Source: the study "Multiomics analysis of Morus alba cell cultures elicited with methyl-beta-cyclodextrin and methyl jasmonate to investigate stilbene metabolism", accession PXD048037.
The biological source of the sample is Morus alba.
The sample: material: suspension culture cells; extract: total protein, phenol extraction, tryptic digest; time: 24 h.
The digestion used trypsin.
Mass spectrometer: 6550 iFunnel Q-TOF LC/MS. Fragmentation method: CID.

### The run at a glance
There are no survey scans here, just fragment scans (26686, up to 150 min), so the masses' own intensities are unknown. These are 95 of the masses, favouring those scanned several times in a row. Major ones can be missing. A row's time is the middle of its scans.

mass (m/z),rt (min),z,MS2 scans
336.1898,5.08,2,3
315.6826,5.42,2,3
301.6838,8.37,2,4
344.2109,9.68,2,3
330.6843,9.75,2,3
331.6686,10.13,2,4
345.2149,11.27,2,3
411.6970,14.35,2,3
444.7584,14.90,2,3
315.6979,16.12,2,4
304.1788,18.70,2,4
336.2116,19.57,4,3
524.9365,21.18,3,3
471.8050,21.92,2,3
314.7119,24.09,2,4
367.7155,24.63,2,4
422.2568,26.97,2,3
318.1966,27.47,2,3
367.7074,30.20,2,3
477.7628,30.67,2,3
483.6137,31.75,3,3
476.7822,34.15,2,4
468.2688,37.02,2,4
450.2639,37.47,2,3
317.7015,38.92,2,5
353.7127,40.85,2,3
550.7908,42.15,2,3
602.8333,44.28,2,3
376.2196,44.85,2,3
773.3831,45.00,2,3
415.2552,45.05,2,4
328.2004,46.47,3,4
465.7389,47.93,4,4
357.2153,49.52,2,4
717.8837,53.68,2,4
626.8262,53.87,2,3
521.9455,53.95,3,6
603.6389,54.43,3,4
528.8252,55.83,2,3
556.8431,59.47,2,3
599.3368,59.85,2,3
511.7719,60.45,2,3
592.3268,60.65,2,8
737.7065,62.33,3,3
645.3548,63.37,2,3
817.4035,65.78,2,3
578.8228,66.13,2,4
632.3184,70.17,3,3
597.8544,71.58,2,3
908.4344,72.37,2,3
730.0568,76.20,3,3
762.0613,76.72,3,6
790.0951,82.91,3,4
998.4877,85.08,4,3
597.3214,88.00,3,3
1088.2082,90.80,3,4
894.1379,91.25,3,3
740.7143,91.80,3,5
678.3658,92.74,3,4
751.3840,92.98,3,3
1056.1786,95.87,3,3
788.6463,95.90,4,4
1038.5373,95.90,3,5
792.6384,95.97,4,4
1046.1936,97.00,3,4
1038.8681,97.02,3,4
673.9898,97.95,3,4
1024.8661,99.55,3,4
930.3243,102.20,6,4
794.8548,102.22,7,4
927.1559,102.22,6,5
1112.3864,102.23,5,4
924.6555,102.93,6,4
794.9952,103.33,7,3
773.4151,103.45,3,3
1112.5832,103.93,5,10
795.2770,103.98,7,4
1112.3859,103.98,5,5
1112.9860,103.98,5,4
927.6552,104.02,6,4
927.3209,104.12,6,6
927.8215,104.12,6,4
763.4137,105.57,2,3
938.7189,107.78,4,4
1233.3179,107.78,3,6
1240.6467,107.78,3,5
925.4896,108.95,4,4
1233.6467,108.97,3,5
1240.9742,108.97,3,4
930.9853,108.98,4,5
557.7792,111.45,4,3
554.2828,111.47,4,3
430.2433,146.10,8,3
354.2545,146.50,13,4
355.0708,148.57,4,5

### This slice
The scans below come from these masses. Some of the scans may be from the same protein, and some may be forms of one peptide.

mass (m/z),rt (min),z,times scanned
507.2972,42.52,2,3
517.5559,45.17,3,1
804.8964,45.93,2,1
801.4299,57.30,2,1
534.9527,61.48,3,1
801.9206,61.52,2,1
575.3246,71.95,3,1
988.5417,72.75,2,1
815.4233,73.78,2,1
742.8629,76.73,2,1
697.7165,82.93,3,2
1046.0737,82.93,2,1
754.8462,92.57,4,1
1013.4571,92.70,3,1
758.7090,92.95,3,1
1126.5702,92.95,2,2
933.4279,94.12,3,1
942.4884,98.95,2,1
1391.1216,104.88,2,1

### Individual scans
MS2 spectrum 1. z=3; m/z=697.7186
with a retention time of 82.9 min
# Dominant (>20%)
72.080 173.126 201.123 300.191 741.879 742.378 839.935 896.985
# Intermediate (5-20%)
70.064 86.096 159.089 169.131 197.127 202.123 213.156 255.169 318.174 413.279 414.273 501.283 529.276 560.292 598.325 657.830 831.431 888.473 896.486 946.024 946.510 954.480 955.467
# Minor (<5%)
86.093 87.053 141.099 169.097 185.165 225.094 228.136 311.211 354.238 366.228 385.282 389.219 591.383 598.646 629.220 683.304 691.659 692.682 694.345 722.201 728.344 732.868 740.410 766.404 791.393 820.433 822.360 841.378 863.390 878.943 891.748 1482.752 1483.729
Assigned peaks: y3 +GNK at 318.174; y4 +A at 389.219; y9 at 841.378; y10 +I at 954.480; y13^2 +FNV at 657.830; y15 +PA at 1482.752; y15^2 at 741.879; y17^2 +PV at 839.935; y18^2 +L at 896.486; y19^2 +V at 946.024; b2 +SL at 201.123; b3 +V at 300.191; b4 +L at 413.279; y15-H2O^2 at 732.868; y17-NH3^2 at 831.431; b6-H2O at 591.383; a2 at 173.126; a4 at 385.282; internal-PA at 169.097; internal-PV at 197.127; internal-IN at 228.136; internal-PAFNV at 529.276; Imm-P at 70.064; Imm-V at 72.080; Imm-L/I at 86.096; y15^2 isotope at 742.378; y18^2 isotope at 896.985
Best candidate: SLVLPVPAFNVINGGSHAGNK
Confidence: 90%
Close rivals: none in contention
Source protein: phosphopyruvate hydratase (L484_003561, W9RDF9, Morus notabilis)

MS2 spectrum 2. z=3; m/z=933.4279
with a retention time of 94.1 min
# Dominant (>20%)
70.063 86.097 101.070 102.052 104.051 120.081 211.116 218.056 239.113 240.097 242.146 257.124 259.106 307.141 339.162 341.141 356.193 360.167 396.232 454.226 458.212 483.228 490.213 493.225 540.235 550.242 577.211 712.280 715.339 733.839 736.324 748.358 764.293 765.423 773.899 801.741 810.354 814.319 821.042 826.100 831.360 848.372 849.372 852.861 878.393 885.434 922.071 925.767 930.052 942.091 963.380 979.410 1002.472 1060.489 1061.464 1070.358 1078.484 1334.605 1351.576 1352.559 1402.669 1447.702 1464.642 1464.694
Assigned peaks: y2 +C(+57.02)K at 307.141; y3 +W at 493.225; y4 +G at 550.242; y5 +W at 736.324; y7^2 +NE at 490.213; y11 at 1351.576; y12 +L at 1464.642; b7 at 848.372; b8 +M at 979.410; b9 +V at 1078.484; b11 +QQ at 1334.605; b12 +L at 1447.702; b3-H2O at 341.141; b4-H2O at 454.226; b7-NH3 at 831.360; b9-H2O at 1060.489; b9-NH3 at 1061.464; a1 at 101.070; internal-VQQ at 356.193; Imm-L/I at 86.097; Imm-M at 104.051; Imm-F at 120.081
Best candidate: QTEIDNFMVQQLDGTVNEWGWC(+57.02)K
Confidence: 90%
Close rivals: none in contention
Source protein: phosphopyruvate hydratase (L484_003561, W9RDF9, Morus notabilis)

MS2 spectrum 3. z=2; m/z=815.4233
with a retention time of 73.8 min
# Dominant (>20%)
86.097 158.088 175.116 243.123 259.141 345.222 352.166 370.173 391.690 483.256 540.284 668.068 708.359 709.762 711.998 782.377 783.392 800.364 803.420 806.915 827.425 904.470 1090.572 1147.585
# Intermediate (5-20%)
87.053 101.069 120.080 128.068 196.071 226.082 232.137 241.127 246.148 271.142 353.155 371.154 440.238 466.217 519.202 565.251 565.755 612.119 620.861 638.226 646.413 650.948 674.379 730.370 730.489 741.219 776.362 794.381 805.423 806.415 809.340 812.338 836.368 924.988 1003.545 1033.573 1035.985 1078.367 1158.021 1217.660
Assigned peaks: y1 +R at 175.116; y3 +AV at 345.222; y6 +SIE at 674.379; y7 +E at 803.420; y8 +T at 904.470; y9 +V at 1003.545; y10 +S at 1090.572; y11 +G at 1147.585; b3 +(+27.99)-VNQ at 370.173; b4 +I at 483.256; b5 +G at 540.284; b8 +SVT at 827.425; b3-H2O at 352.166; b7-H2O at 708.359; parent-H2O^2 at 806.415; parent-NH3^2 at 806.915; Imm-L/I at 86.097; Imm-Q at 101.069
Best candidate: (+27.99)-VNQIGSVTESIEAVR
Confidence: 90%
Close rivals: none in contention
Source protein: phosphopyruvate hydratase (L484_003561, W9RDF9, Morus notabilis)

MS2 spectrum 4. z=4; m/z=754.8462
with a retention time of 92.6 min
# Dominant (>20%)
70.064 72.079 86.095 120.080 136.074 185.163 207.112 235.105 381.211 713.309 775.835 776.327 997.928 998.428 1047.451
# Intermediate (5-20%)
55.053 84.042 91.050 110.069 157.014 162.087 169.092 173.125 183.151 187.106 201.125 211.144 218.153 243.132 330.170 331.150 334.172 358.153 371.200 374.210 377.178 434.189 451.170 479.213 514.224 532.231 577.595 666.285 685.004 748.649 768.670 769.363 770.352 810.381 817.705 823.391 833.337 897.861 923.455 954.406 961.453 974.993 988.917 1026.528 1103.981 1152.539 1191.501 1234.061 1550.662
Assigned peaks: y2 +AK at 218.153; y3 +Y at 381.211; y8^2 at 532.231; y9 +Q at 1191.501; y12 +PFD at 1550.662; y12^2 at 775.835; y13^2 +D at 833.337; y14^2 +E at 897.861; y15^2 +I at 954.406; y16^2 +S at 997.928; y17^2 +V at 1047.451; y18^2 +I at 1103.981; y19^2 +P at 1152.539; y20^2 +Y at 1234.061; b2 +SF at 235.105; b3 +V at 334.172; b6 +SEY at 713.309; b7 +P at 810.381; b8 +I at 923.455; y2-NH3 at 201.125; y16-H2O^2 at 988.917; a2 at 207.112; internal-PI-CO at 183.151; internal-VS at 187.106; internal-PI at 211.144; internal-IE at 243.132; internal-VSEY at 479.213; Imm-P at 70.064; Imm-V at 72.079; Imm-L/I at 86.095; Imm-H at 110.069; Imm-F at 120.080; Imm-Y at 136.074; y16^2 isotope at 998.428
Best candidate: SFVSEYPIVSIEDPFDQDDWEHYAK
Confidence: 99%
Close rivals: none in contention
Source protein: phosphopyruvate hydratase (L484_003561, W9RDF9, Morus notabilis)

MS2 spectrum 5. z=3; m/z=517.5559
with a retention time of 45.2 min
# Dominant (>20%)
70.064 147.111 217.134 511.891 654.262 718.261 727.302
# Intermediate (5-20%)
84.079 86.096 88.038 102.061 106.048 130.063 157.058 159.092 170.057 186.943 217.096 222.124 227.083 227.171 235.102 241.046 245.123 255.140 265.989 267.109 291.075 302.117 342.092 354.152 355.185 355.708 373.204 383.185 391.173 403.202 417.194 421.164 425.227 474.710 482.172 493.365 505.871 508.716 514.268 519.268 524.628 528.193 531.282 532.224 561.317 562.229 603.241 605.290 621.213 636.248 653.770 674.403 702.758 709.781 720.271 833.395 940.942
Assigned peaks: y1 +K at 147.111; y6 at 833.395; y6^2 at 417.194; y7^2 +D at 474.710; y8^2 +D at 532.224; y10^2 +DQ at 653.770; y11^2 +F at 727.302; b2 +PF at 245.123; b5 +DQD at 603.241; b6 +D at 718.261; a2 at 217.134; Imm-P at 70.064; Imm-D at 88.038; Imm-W at 159.092
Best candidate: PFDQDDWEHYAK
Confidence: 95%
Close rivals: none in contention
Source protein: phosphopyruvate hydratase (L484_003561, W9RDF9, Morus notabilis)

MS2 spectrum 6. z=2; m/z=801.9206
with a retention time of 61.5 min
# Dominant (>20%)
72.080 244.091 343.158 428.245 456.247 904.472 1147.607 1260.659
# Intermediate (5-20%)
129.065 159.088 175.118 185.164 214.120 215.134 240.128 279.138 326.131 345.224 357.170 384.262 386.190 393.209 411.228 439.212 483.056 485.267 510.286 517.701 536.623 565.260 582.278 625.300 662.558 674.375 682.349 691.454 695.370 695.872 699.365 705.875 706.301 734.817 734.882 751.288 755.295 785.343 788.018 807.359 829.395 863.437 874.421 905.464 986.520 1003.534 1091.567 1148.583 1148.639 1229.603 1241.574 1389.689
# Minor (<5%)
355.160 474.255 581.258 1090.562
Against scan 3, this peptide measures about 27.01 Da lighter. Recurring here: that scan's y1, y3, y6, y8, y9, y10 and y11. Shifted by that mass: that scan's b3 to 343.158, b4 to 456.247.
Assigned peaks: y1 +R at 175.118; y3 +AV at 345.224; y6 +SIE at 674.375; y8 +TE at 904.472; y9 +V at 1003.534; y10 +S at 1090.562; y11 +G at 1147.607; y12 +I at 1260.659; y13^2 +Q(+0.98) at 695.370; b2 +VN at 214.120; b3 +Q(+0.98) at 343.158; b4 +I at 456.247; b7 +GSV at 699.365; y7-H2O^2 at 393.209; y9-NH3 at 986.520; b3-NH3 at 326.131; b4-NH3 at 439.212; b6-H2O at 582.278; b7-NH3 at 682.349; b12-NH3 at 1241.574; internal-NQ(+0.98) at 244.091; Imm-V at 72.080; y13^2 isotope at 695.872
Best candidate: VNQ(+0.98)IGSVTESIEAVR
Confidence: 90%
Close rivals: VN(+0.98)QIGSVTESIEAVR 5%
Positional isomers that this scan does not fully resolve.
Source protein: phosphopyruvate hydratase (L484_003561, W9RDF9, Morus notabilis)

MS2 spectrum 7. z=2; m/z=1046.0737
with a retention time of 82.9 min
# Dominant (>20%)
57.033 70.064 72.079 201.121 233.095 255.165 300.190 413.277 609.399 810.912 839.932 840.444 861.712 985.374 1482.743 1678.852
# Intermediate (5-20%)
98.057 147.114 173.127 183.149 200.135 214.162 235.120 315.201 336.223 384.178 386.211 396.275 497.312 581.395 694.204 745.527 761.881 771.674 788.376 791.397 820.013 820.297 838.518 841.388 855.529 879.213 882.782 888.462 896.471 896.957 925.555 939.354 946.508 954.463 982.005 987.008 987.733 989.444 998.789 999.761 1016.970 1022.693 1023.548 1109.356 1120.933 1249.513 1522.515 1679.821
Same neutral mass as scan 1, at another charge and at about the same time. Recurring here: scan 1's b2, b3, b4, y9, y10, y15, y17^2 and y18^2.
Assigned peaks: y1 +K at 147.114; y9 at 841.388; y10 +I at 954.463; y15 at 1482.743; y16^2 +V at 791.397; y17 +P at 1678.852; y17^2 at 839.932; y18^2 +L at 896.471; b2 +SL at 201.121; b3 +V at 300.190; b4 +L at 413.277; b6 +PV at 609.399; a2 at 173.127; a6 at 581.395; Imm-P at 70.064; Imm-V at 72.079
Best candidate: SLVLPVPAFNVINGGSHAGNK
Confidence: 90%
Close rivals: none in contention
Source protein: phosphopyruvate hydratase (L484_003561, W9RDF9, Morus notabilis)

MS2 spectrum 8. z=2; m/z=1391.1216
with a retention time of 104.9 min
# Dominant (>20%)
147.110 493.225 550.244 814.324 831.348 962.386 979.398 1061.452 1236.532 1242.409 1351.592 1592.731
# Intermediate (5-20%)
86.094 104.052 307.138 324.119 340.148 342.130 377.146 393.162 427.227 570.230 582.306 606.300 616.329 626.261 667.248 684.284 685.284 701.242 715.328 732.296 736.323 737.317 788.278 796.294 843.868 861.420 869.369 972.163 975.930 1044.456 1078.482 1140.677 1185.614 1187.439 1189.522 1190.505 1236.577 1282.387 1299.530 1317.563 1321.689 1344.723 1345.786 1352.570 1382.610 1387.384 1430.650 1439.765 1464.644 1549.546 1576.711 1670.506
Relative to scan 2, the neutral mass is about 17.03 Da lighter. Recurring here: scan 2's y2, y3, y4, y5, y11 and y12. Shifted by that mass: scan 2's b7 to 831.348, b8 to 962.386, b9 to 1061.452, b11 to 1317.563, b12 to 1430.650.
Assigned peaks: y1 +K at 147.110; y2 +C(+57.02) at 307.138; y3 +W at 493.225; y4 +G at 550.244; y5 +W at 736.323; y7 +NE at 979.398; y8 +V at 1078.482; y10 +GT at 1236.532; y11 +D at 1351.592; y12 +L at 1464.644; y13 +Q at 1592.731; y16^2 +MVQ at 975.930; b3 +(-17.03)-QTE at 342.130; b5 +ID at 570.230; b6 +N at 684.284; b7 +F at 831.348; b8 +M at 962.386; b9 +V at 1061.452; b10 +Q at 1189.522; b11 +Q at 1317.563; b12 +L at 1430.650; b3-H2O at 324.119; b6-NH3 at 667.248; b7-NH3 at 814.324; parent-NH3^2 at 1382.610; internal-DNF at 377.146; Imm-L/I at 86.094; Imm-M at 104.052
Best candidate: (-17.03)-QTEIDNFMVQQLDGTVNEWGWC(+57.02)K
Confidence: 99%
Close rivals: none in contention
Source protein: phosphopyruvate hydratase (L484_003561, W9RDF9, Morus notabilis)

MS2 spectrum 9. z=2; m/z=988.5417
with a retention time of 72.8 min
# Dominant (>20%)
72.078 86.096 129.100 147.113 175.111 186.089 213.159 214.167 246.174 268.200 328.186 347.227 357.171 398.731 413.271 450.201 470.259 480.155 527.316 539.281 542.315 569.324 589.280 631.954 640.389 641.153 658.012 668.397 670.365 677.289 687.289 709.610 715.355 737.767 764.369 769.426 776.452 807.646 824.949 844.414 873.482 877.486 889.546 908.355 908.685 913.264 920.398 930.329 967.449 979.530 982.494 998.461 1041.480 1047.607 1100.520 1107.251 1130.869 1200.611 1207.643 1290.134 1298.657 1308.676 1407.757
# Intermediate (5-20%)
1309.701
Assigned peaks: y1 +K at 147.113; y3 +TV at 347.227; y8 at 776.452; y9 +L at 889.546; y11 +GT at 1047.607; y12 +C(+57.02) at 1207.643; y13 +T at 1308.676; y14 +V at 1407.757; y16^2 +LQ at 824.949; b2 +LV at 213.159; b3 +D at 328.186; b5 +LQ at 569.324; b6 +V at 668.397; b11 at 1200.611; y1-H2O at 129.100; parent-H2O^2 at 979.530; Imm-V at 72.078; Imm-L/I at 86.096
Best candidate: LVDLQVTC(+57.02)GTLGLSTATVK
Confidence: 99%
Close rivals: none in contention
Source protein: 2-isopropylmalate synthase (L484_024708, W9R4M5, Morus notabilis)

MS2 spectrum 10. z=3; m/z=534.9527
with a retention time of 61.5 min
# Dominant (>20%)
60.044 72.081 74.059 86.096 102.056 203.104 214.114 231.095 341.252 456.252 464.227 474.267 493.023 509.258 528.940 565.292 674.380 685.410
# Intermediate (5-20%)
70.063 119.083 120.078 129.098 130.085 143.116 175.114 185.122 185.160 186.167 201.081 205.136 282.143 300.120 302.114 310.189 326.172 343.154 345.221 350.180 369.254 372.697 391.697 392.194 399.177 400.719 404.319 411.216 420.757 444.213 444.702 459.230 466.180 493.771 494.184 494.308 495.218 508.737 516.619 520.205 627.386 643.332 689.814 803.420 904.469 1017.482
Assigned peaks: y3 +AVR at 345.221; y4 +E at 474.267; y6 +SI at 674.380; y7 +E at 803.420; y8 +T at 904.469; b2 +VN at 214.114; b3 +Q(+0.98) at 343.154; b4 +I at 456.252; y11-H2O^2 at 565.292; parent-H2O^3 at 528.940; Imm-S at 60.044; Imm-V at 72.081; Imm-T at 74.059; Imm-L/I at 86.096; Imm-E at 102.056
Best candidate: VNQ(+0.98)IGSVTESIEAVR
Confidence: 50%
Close rivals: VNQIGSVTESIEAVR at M+1 35%; VN(+0.98)QIGSVTESIEAVR 10%
Source protein: phosphopyruvate hydratase (L484_003561, W9RDF9, Morus notabilis)

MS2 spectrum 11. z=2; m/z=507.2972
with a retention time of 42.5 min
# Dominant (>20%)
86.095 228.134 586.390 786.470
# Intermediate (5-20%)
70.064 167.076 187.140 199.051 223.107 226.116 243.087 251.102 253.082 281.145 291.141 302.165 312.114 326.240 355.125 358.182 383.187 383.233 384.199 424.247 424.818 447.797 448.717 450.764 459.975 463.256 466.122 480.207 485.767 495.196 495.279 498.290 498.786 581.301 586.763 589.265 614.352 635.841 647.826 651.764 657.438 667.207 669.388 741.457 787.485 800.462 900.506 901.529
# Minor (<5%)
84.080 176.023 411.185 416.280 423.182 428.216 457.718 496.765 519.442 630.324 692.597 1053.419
Assigned peaks: y4 at 416.280; y6 +GI at 586.390; y7 +A at 657.438; y8 +E at 786.470; y9 +N at 900.506; y9^2 at 450.764; b2 +IN at 228.134; b4 +EA at 428.216; b4-NH3 at 411.185; b6-NH3 at 581.301; parent-H2O^2 at 498.290; parent-NH3^2 at 498.786; Imm-K-NH3 at 84.080; Imm-L/I at 86.095
Best candidate: INEAGIVLGK
Confidence: 90%
Close rivals: none in contention
Source protein: 2-isopropylmalate synthase (L484_024708, W9R4M5, Morus notabilis)

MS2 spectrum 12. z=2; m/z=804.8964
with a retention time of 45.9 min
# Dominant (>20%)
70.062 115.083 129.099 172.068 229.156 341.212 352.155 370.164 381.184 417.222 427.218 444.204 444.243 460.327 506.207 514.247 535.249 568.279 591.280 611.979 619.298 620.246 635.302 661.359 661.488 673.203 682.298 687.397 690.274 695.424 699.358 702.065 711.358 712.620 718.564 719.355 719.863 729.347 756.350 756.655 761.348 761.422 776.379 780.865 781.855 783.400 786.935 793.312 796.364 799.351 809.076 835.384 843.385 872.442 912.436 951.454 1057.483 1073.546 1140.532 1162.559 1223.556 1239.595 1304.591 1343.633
Assigned peaks: y9 at 912.436; y11 +EV at 1140.532; y12 +V at 1239.595; y14^2 +PT at 719.355; y15^2 +N at 776.379; b2 +GN at 172.068; b4 +PT at 370.164; b13 at 1304.591; y1-H2O at 129.099; b4-H2O at 352.155; b14-H2O at 1343.633; parent-NH3^2 at 796.364; Imm-P at 70.062
Best candidate: GNPTVEVDVGLSNGTK plus a sodium ion in place of a proton (+21.982 Da), site not determined
Confidence: 40%
Close rivals: none in contention
Source protein: phosphopyruvate hydratase (L484_003561, W9RDF9, Morus notabilis), if the peptide is right

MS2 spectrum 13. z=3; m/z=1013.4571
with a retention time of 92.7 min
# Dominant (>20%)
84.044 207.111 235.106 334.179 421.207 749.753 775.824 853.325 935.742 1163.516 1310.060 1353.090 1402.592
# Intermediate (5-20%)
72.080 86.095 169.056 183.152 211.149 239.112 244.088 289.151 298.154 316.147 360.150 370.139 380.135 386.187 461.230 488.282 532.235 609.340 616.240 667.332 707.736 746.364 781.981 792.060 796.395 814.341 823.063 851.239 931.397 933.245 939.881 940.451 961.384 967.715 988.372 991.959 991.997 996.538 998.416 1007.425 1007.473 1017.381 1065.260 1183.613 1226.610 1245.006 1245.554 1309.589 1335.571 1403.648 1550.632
Assigned peaks: y8^2 at 532.235; y12 at 1550.632; y12^2 at 775.824; y19^2 at 1163.516; y21^2 +EY at 1309.589; y22^2 +S at 1353.090; b2 +SF at 235.106; b3 +V at 334.179; b4 +S at 421.207; y7-NH3 at 931.397; b23-NH3^2 at 1402.592; a2 at 207.111; internal-VSE at 316.147; Imm-V at 72.080; Imm-E-H2O at 84.044; Imm-L/I at 86.095
Best candidate: SFVSEYPIVSIEDPFDQDDWEHYAK and a sodium ion in place of a proton (+21.982 Da), position not fixed by the fragments
Confidence: 40%
Close rivals: none in contention
Source protein: phosphopyruvate hydratase (L484_003561, W9RDF9, Morus notabilis), if the peptide is right

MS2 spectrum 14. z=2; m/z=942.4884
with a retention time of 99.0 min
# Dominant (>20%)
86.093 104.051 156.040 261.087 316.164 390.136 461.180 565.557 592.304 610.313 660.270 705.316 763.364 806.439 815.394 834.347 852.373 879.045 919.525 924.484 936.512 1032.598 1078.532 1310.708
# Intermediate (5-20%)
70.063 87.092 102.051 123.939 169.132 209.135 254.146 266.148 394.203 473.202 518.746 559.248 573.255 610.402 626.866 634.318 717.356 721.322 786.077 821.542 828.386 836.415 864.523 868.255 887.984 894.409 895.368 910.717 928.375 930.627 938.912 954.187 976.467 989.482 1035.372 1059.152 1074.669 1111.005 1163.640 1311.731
Assigned peaks: y6 at 610.313; y8 +PV at 806.439; y9 +L at 919.525; y10 +I at 1032.598; y11 +M at 1163.640; y12 +F at 1310.708; b3 +LAM at 316.164; b6 +Q(+0.98)EF at 721.322; b7 +M at 852.373; b9 +IL at 1078.532; y6-H2O at 592.304; b7-H2O at 834.347; Imm-P at 70.063; Imm-M at 104.051
Best candidate: LAMQ(+0.98)EFMILPVGASTFK
Confidence: 90%
Close rivals: none in contention
Source protein: phosphopyruvate hydratase (L484_003561, W9RDF9, Morus notabilis)

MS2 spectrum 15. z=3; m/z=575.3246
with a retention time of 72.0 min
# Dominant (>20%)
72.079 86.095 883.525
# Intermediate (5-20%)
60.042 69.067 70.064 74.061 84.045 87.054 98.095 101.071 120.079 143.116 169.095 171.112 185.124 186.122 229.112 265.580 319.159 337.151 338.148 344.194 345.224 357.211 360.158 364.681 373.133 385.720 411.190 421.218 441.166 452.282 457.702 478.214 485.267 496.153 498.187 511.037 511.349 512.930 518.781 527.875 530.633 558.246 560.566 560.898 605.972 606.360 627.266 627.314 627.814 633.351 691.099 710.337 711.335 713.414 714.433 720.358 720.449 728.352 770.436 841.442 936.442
Assigned peaks: y3 +GKD at 319.159; y7 at 713.414; y7^2 at 357.211; y8 +G at 770.436; y8^2 at 385.720; y9 +I at 883.525; y12^2 +NTI at 606.360; b2 +AV at 171.112; b6 at 627.314; b7 +T at 728.352; b8 +I at 841.442; b7-H2O at 710.337; b7-NH3 at 711.335; a2 at 143.116; internal-PA at 169.095; internal-GK at 186.122; internal-PALIG at 452.282; Imm-P at 70.064; Imm-V at 72.079; Imm-T at 74.061; Imm-E-H2O at 84.045; Imm-L/I at 86.095; Imm-N at 87.054
Best candidate: AVENVNTIIGPALIGKD
Confidence: 99%
Close rivals: none in contention
Source protein: phosphopyruvate hydratase (L484_003561, W9RDF9, Morus notabilis)

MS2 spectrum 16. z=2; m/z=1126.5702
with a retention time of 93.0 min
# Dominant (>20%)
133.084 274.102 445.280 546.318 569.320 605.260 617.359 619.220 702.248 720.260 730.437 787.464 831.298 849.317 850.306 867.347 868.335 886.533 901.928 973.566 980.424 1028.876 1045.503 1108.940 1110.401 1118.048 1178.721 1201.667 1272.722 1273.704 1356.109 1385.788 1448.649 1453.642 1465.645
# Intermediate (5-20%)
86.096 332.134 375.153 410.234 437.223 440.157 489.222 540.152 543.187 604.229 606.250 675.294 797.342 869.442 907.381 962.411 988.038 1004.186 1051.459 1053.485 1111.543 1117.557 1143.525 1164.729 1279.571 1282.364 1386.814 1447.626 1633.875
Assigned peaks: y4 at 445.280; y5 +T at 546.318; y6 +A at 617.359; y7 +L at 730.437; y8 +G at 787.464; y9 +V at 886.533; y10 +S at 973.566; y12 +DL at 1201.667; y13 +A at 1272.722; y14 +I at 1385.788; b3 +SGE at 274.102; b4 +T at 375.153; b6 +ED at 619.220; b7 +T at 720.260; b8 +F at 867.347; b9 +I at 980.424; b10 +A at 1051.459; b12 +DL at 1279.571; b14 +SV at 1465.645; b7-H2O at 702.248; b8-H2O at 849.317; b9-H2O at 962.411; parent-H2O^2 at 1117.557; parent-NH3^2 at 1118.048; Imm-L/I at 86.096
Best candidate: SGETEDTFIADLSVGLATGQIK
Confidence: 99%
Close rivals: none in contention
Source protein: phosphopyruvate hydratase (L484_003561, W9RDF9, Morus notabilis)

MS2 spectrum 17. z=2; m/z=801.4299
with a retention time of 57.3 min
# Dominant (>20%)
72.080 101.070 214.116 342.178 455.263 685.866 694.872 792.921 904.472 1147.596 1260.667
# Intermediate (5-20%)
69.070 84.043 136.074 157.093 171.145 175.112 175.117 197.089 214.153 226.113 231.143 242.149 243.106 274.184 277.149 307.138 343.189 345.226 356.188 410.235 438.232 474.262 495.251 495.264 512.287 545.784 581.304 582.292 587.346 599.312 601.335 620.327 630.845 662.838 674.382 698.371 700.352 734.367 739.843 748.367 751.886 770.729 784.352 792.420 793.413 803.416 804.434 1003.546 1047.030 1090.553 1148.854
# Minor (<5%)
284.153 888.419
Against scan 6, the neutral mass is about 0.98 Da lighter. Recurring here: scan 6's y1, y3, y6, y8, y9, y10, y11 and y12. Moved by the same mass, divided by the ion's charge: scan 6's b3 to 342.178, b4 to 455.263, b7 to 698.371, y13^2 to 694.872.
Assigned peaks: y1 +R at 175.117; y2 +V at 274.184; y3 +A at 345.226; y4 +E at 474.262; y5 +I at 587.346; y6 +S at 674.382; y7 +E at 803.416; y8 +T at 904.472; y9 +V at 1003.546; y10 +S at 1090.553; y10^2 at 545.784; y11 +G at 1147.596; y12 +I at 1260.667; y12^2 at 630.845; y13^2 +Q at 694.872; y14^2 +N at 751.886; b2 +VN at 214.116; b3 +Q at 342.178; b4 +I at 455.263; b5 +G at 512.287; b6 +S at 599.312; b7 +V at 698.371; y13-H2O^2 at 685.866; b2-NH3 at 197.089; b4-NH3 at 438.232; b5-NH3 at 495.251; b6-H2O at 581.304; b6-NH3 at 582.292; parent-H2O^2 at 792.420; parent-NH3^2 at 792.921; internal-QI-CO at 214.153; internal-QI at 242.149; internal-NQ at 243.106; internal-NQI at 356.188; Imm-V at 72.080; Imm-E-H2O at 84.043; Imm-Q at 101.070
Best candidate: VNQIGSVTESIEAVR
Confidence: 99%
Close rivals: none in contention
Source protein: phosphopyruvate hydratase (L484_003561, W9RDF9, Morus notabilis)

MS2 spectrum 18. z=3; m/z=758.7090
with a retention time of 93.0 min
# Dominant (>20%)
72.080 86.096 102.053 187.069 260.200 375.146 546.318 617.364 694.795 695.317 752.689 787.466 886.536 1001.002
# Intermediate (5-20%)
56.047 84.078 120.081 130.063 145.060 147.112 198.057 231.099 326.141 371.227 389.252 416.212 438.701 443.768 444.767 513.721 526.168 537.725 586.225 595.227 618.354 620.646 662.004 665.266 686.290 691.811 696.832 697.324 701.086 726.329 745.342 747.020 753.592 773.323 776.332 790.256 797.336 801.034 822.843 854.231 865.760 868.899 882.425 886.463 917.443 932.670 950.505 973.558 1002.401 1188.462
Compared with scan 16, the neutral mass is about 21.98 Da heavier. The peaks in common include scan 16's b4, y5, y6, y8, y9 and y10. Shifted by that mass: scan 16's b9 to 1002.401.
Assigned peaks: y1 +K at 147.112; y2 +I at 260.200; y5 +TGQ at 546.318; y6 +A at 617.364; y8 +GL at 787.466; y9 +V at 886.536; y9^2 at 443.768; y10 +S at 973.558; y18^2 at 950.505; y19^2 +T at 1001.002; b2 +SG at 145.060; b4 +ET at 375.146; b5 +E(+21.98) at 526.168; b9 at 1002.401; b11 +AD at 1188.462; y3-NH3 at 371.227; internal-GE at 187.069; Imm-V at 72.080; Imm-L/I at 86.096; Imm-E at 102.053; Imm-F at 120.081
Best candidate: SGETEDTFIADLSVGLATGQIK, carrying a sodium ion in place of a proton (+21.982 Da) at an undetermined site
Confidence: 90%
Close rivals: none in contention
Source protein: phosphopyruvate hydratase (L484_003561, W9RDF9, Morus notabilis)

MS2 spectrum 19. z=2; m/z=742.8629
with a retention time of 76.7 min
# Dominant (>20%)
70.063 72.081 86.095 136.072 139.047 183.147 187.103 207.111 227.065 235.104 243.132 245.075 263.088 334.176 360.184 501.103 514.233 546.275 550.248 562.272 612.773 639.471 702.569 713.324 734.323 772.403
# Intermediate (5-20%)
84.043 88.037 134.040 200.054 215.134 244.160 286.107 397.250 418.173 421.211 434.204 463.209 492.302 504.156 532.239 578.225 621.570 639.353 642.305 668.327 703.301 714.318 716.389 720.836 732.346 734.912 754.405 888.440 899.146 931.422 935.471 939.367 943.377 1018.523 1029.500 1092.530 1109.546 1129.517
Against scan 4, this peptide measures about 1531.64 Da lighter. Recurring here: that scan's b2, b3 and b6.
Assigned peaks: y2 +ED at 263.088; y4 +SI at 463.209; y5 +V at 562.272; y7 +PI at 772.403; y8 +Y at 935.471; b2 +SF at 235.104; b3 +V at 334.176; b4 +S at 421.211; b5 +E at 550.248; b6 +Y at 713.324; b10 at 1109.546; y2-H2O at 245.075; y7-H2O at 754.405; b5-H2O at 532.239; a2 at 207.111; internal-IE at 243.132; Imm-P at 70.063; Imm-V at 72.081; Imm-E-H2O at 84.043; Imm-L/I at 86.095
Best candidate: SFVSEYPIVSIED
Confidence: 99%
Close rivals: none in contention
Source protein: phosphopyruvate hydratase (L484_003561, W9RDF9, Morus notabilis)

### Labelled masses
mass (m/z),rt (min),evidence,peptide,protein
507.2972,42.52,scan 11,INEAGIVLGK,2-isopropylmalate synthase (W9R4M5)
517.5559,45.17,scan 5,PFDQDDWEHYAK,phosphopyruvate hydratase (W9RDF9)
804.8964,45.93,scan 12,GNPTVEVDVGLSNGTK with a sodium ion in place of a proton (+21.982 Da) (unlocalised) (only a guess),"phosphopyruvate hydratase (W9RDF9), if the peptide is right"
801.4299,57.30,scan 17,VNQIGSVTESIEAVR,phosphopyruvate hydratase (W9RDF9)
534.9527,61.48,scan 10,VNQ(+0.98)IGSVTESIEAVR (modification uncertain),phosphopyruvate hydratase (W9RDF9)
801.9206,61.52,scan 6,VNQ(+0.98)IGSVTESIEAVR (site uncertain),phosphopyruvate hydratase (W9RDF9)
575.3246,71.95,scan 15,AVENVNTIIGPALIGKD,phosphopyruvate hydratase (W9RDF9)
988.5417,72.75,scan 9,LVDLQVTC(+57.02)GTLGLSTATVK,2-isopropylmalate synthase (W9R4M5)
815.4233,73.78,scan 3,(+27.99)-VNQIGSVTESIEAVR,phosphopyruvate hydratase (W9RDF9)
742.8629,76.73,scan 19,SFVSEYPIVSIED,phosphopyruvate hydratase (W9RDF9)
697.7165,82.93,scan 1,SLVLPVPAFNVINGGSHAGNK,phosphopyruvate hydratase (W9RDF9)
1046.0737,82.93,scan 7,SLVLPVPAFNVINGGSHAGNK,phosphopyruvate hydratase (W9RDF9)
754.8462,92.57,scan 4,SFVSEYPIVSIEDPFDQDDWEHYAK,phosphopyruvate hydratase (W9RDF9)
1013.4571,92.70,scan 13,SFVSEYPIVSIEDPFDQDDWEHYAK + a sodium ion in place of a proton (+21.982 Da) (site open) (only a guess),"phosphopyruvate hydratase (W9RDF9), if the peptide is right"
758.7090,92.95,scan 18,SGETEDTFIADLSVGLATGQIK with a sodium ion in place of a proton (+21.982 Da) (unlocalised),phosphopyruvate hydratase (W9RDF9)
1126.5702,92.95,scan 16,SGETEDTFIADLSVGLATGQIK,phosphopyruvate hydratase (W9RDF9)
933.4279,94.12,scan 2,QTEIDNFMVQQLDGTVNEWGWC(+57.02)K,phosphopyruvate hydratase (W9RDF9)
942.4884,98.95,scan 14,LAMQ(+0.98)EFMILPVGASTFK,phosphopyruvate hydratase (W9RDF9)
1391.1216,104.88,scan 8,(-17.03)-QTEIDNFMVQQLDGTVNEWGWC(+57.02)K,phosphopyruvate hydratase (W9RDF9)

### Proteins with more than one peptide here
- Scans 1, 2, 3, 4, 5, 6, 7, 8, 10, 14, 15, 16, 17, 18 and 19: 9 peptides of phosphopyruvate hydratase (L484_003561, W9RDF9, Morus notabilis). These scans cover residues 66-82, 86-108, 147-184, 289-313, 353-367 and 382-403 of its 444 residues. Scans 12 and 13 may belong here too.
- Scans 9 and 11: 2 peptides of 2-isopropylmalate synthase (L484_024708, W9R4M5, Morus notabilis). These scans cover residues 425-434 and 496-514 of its 637 residues.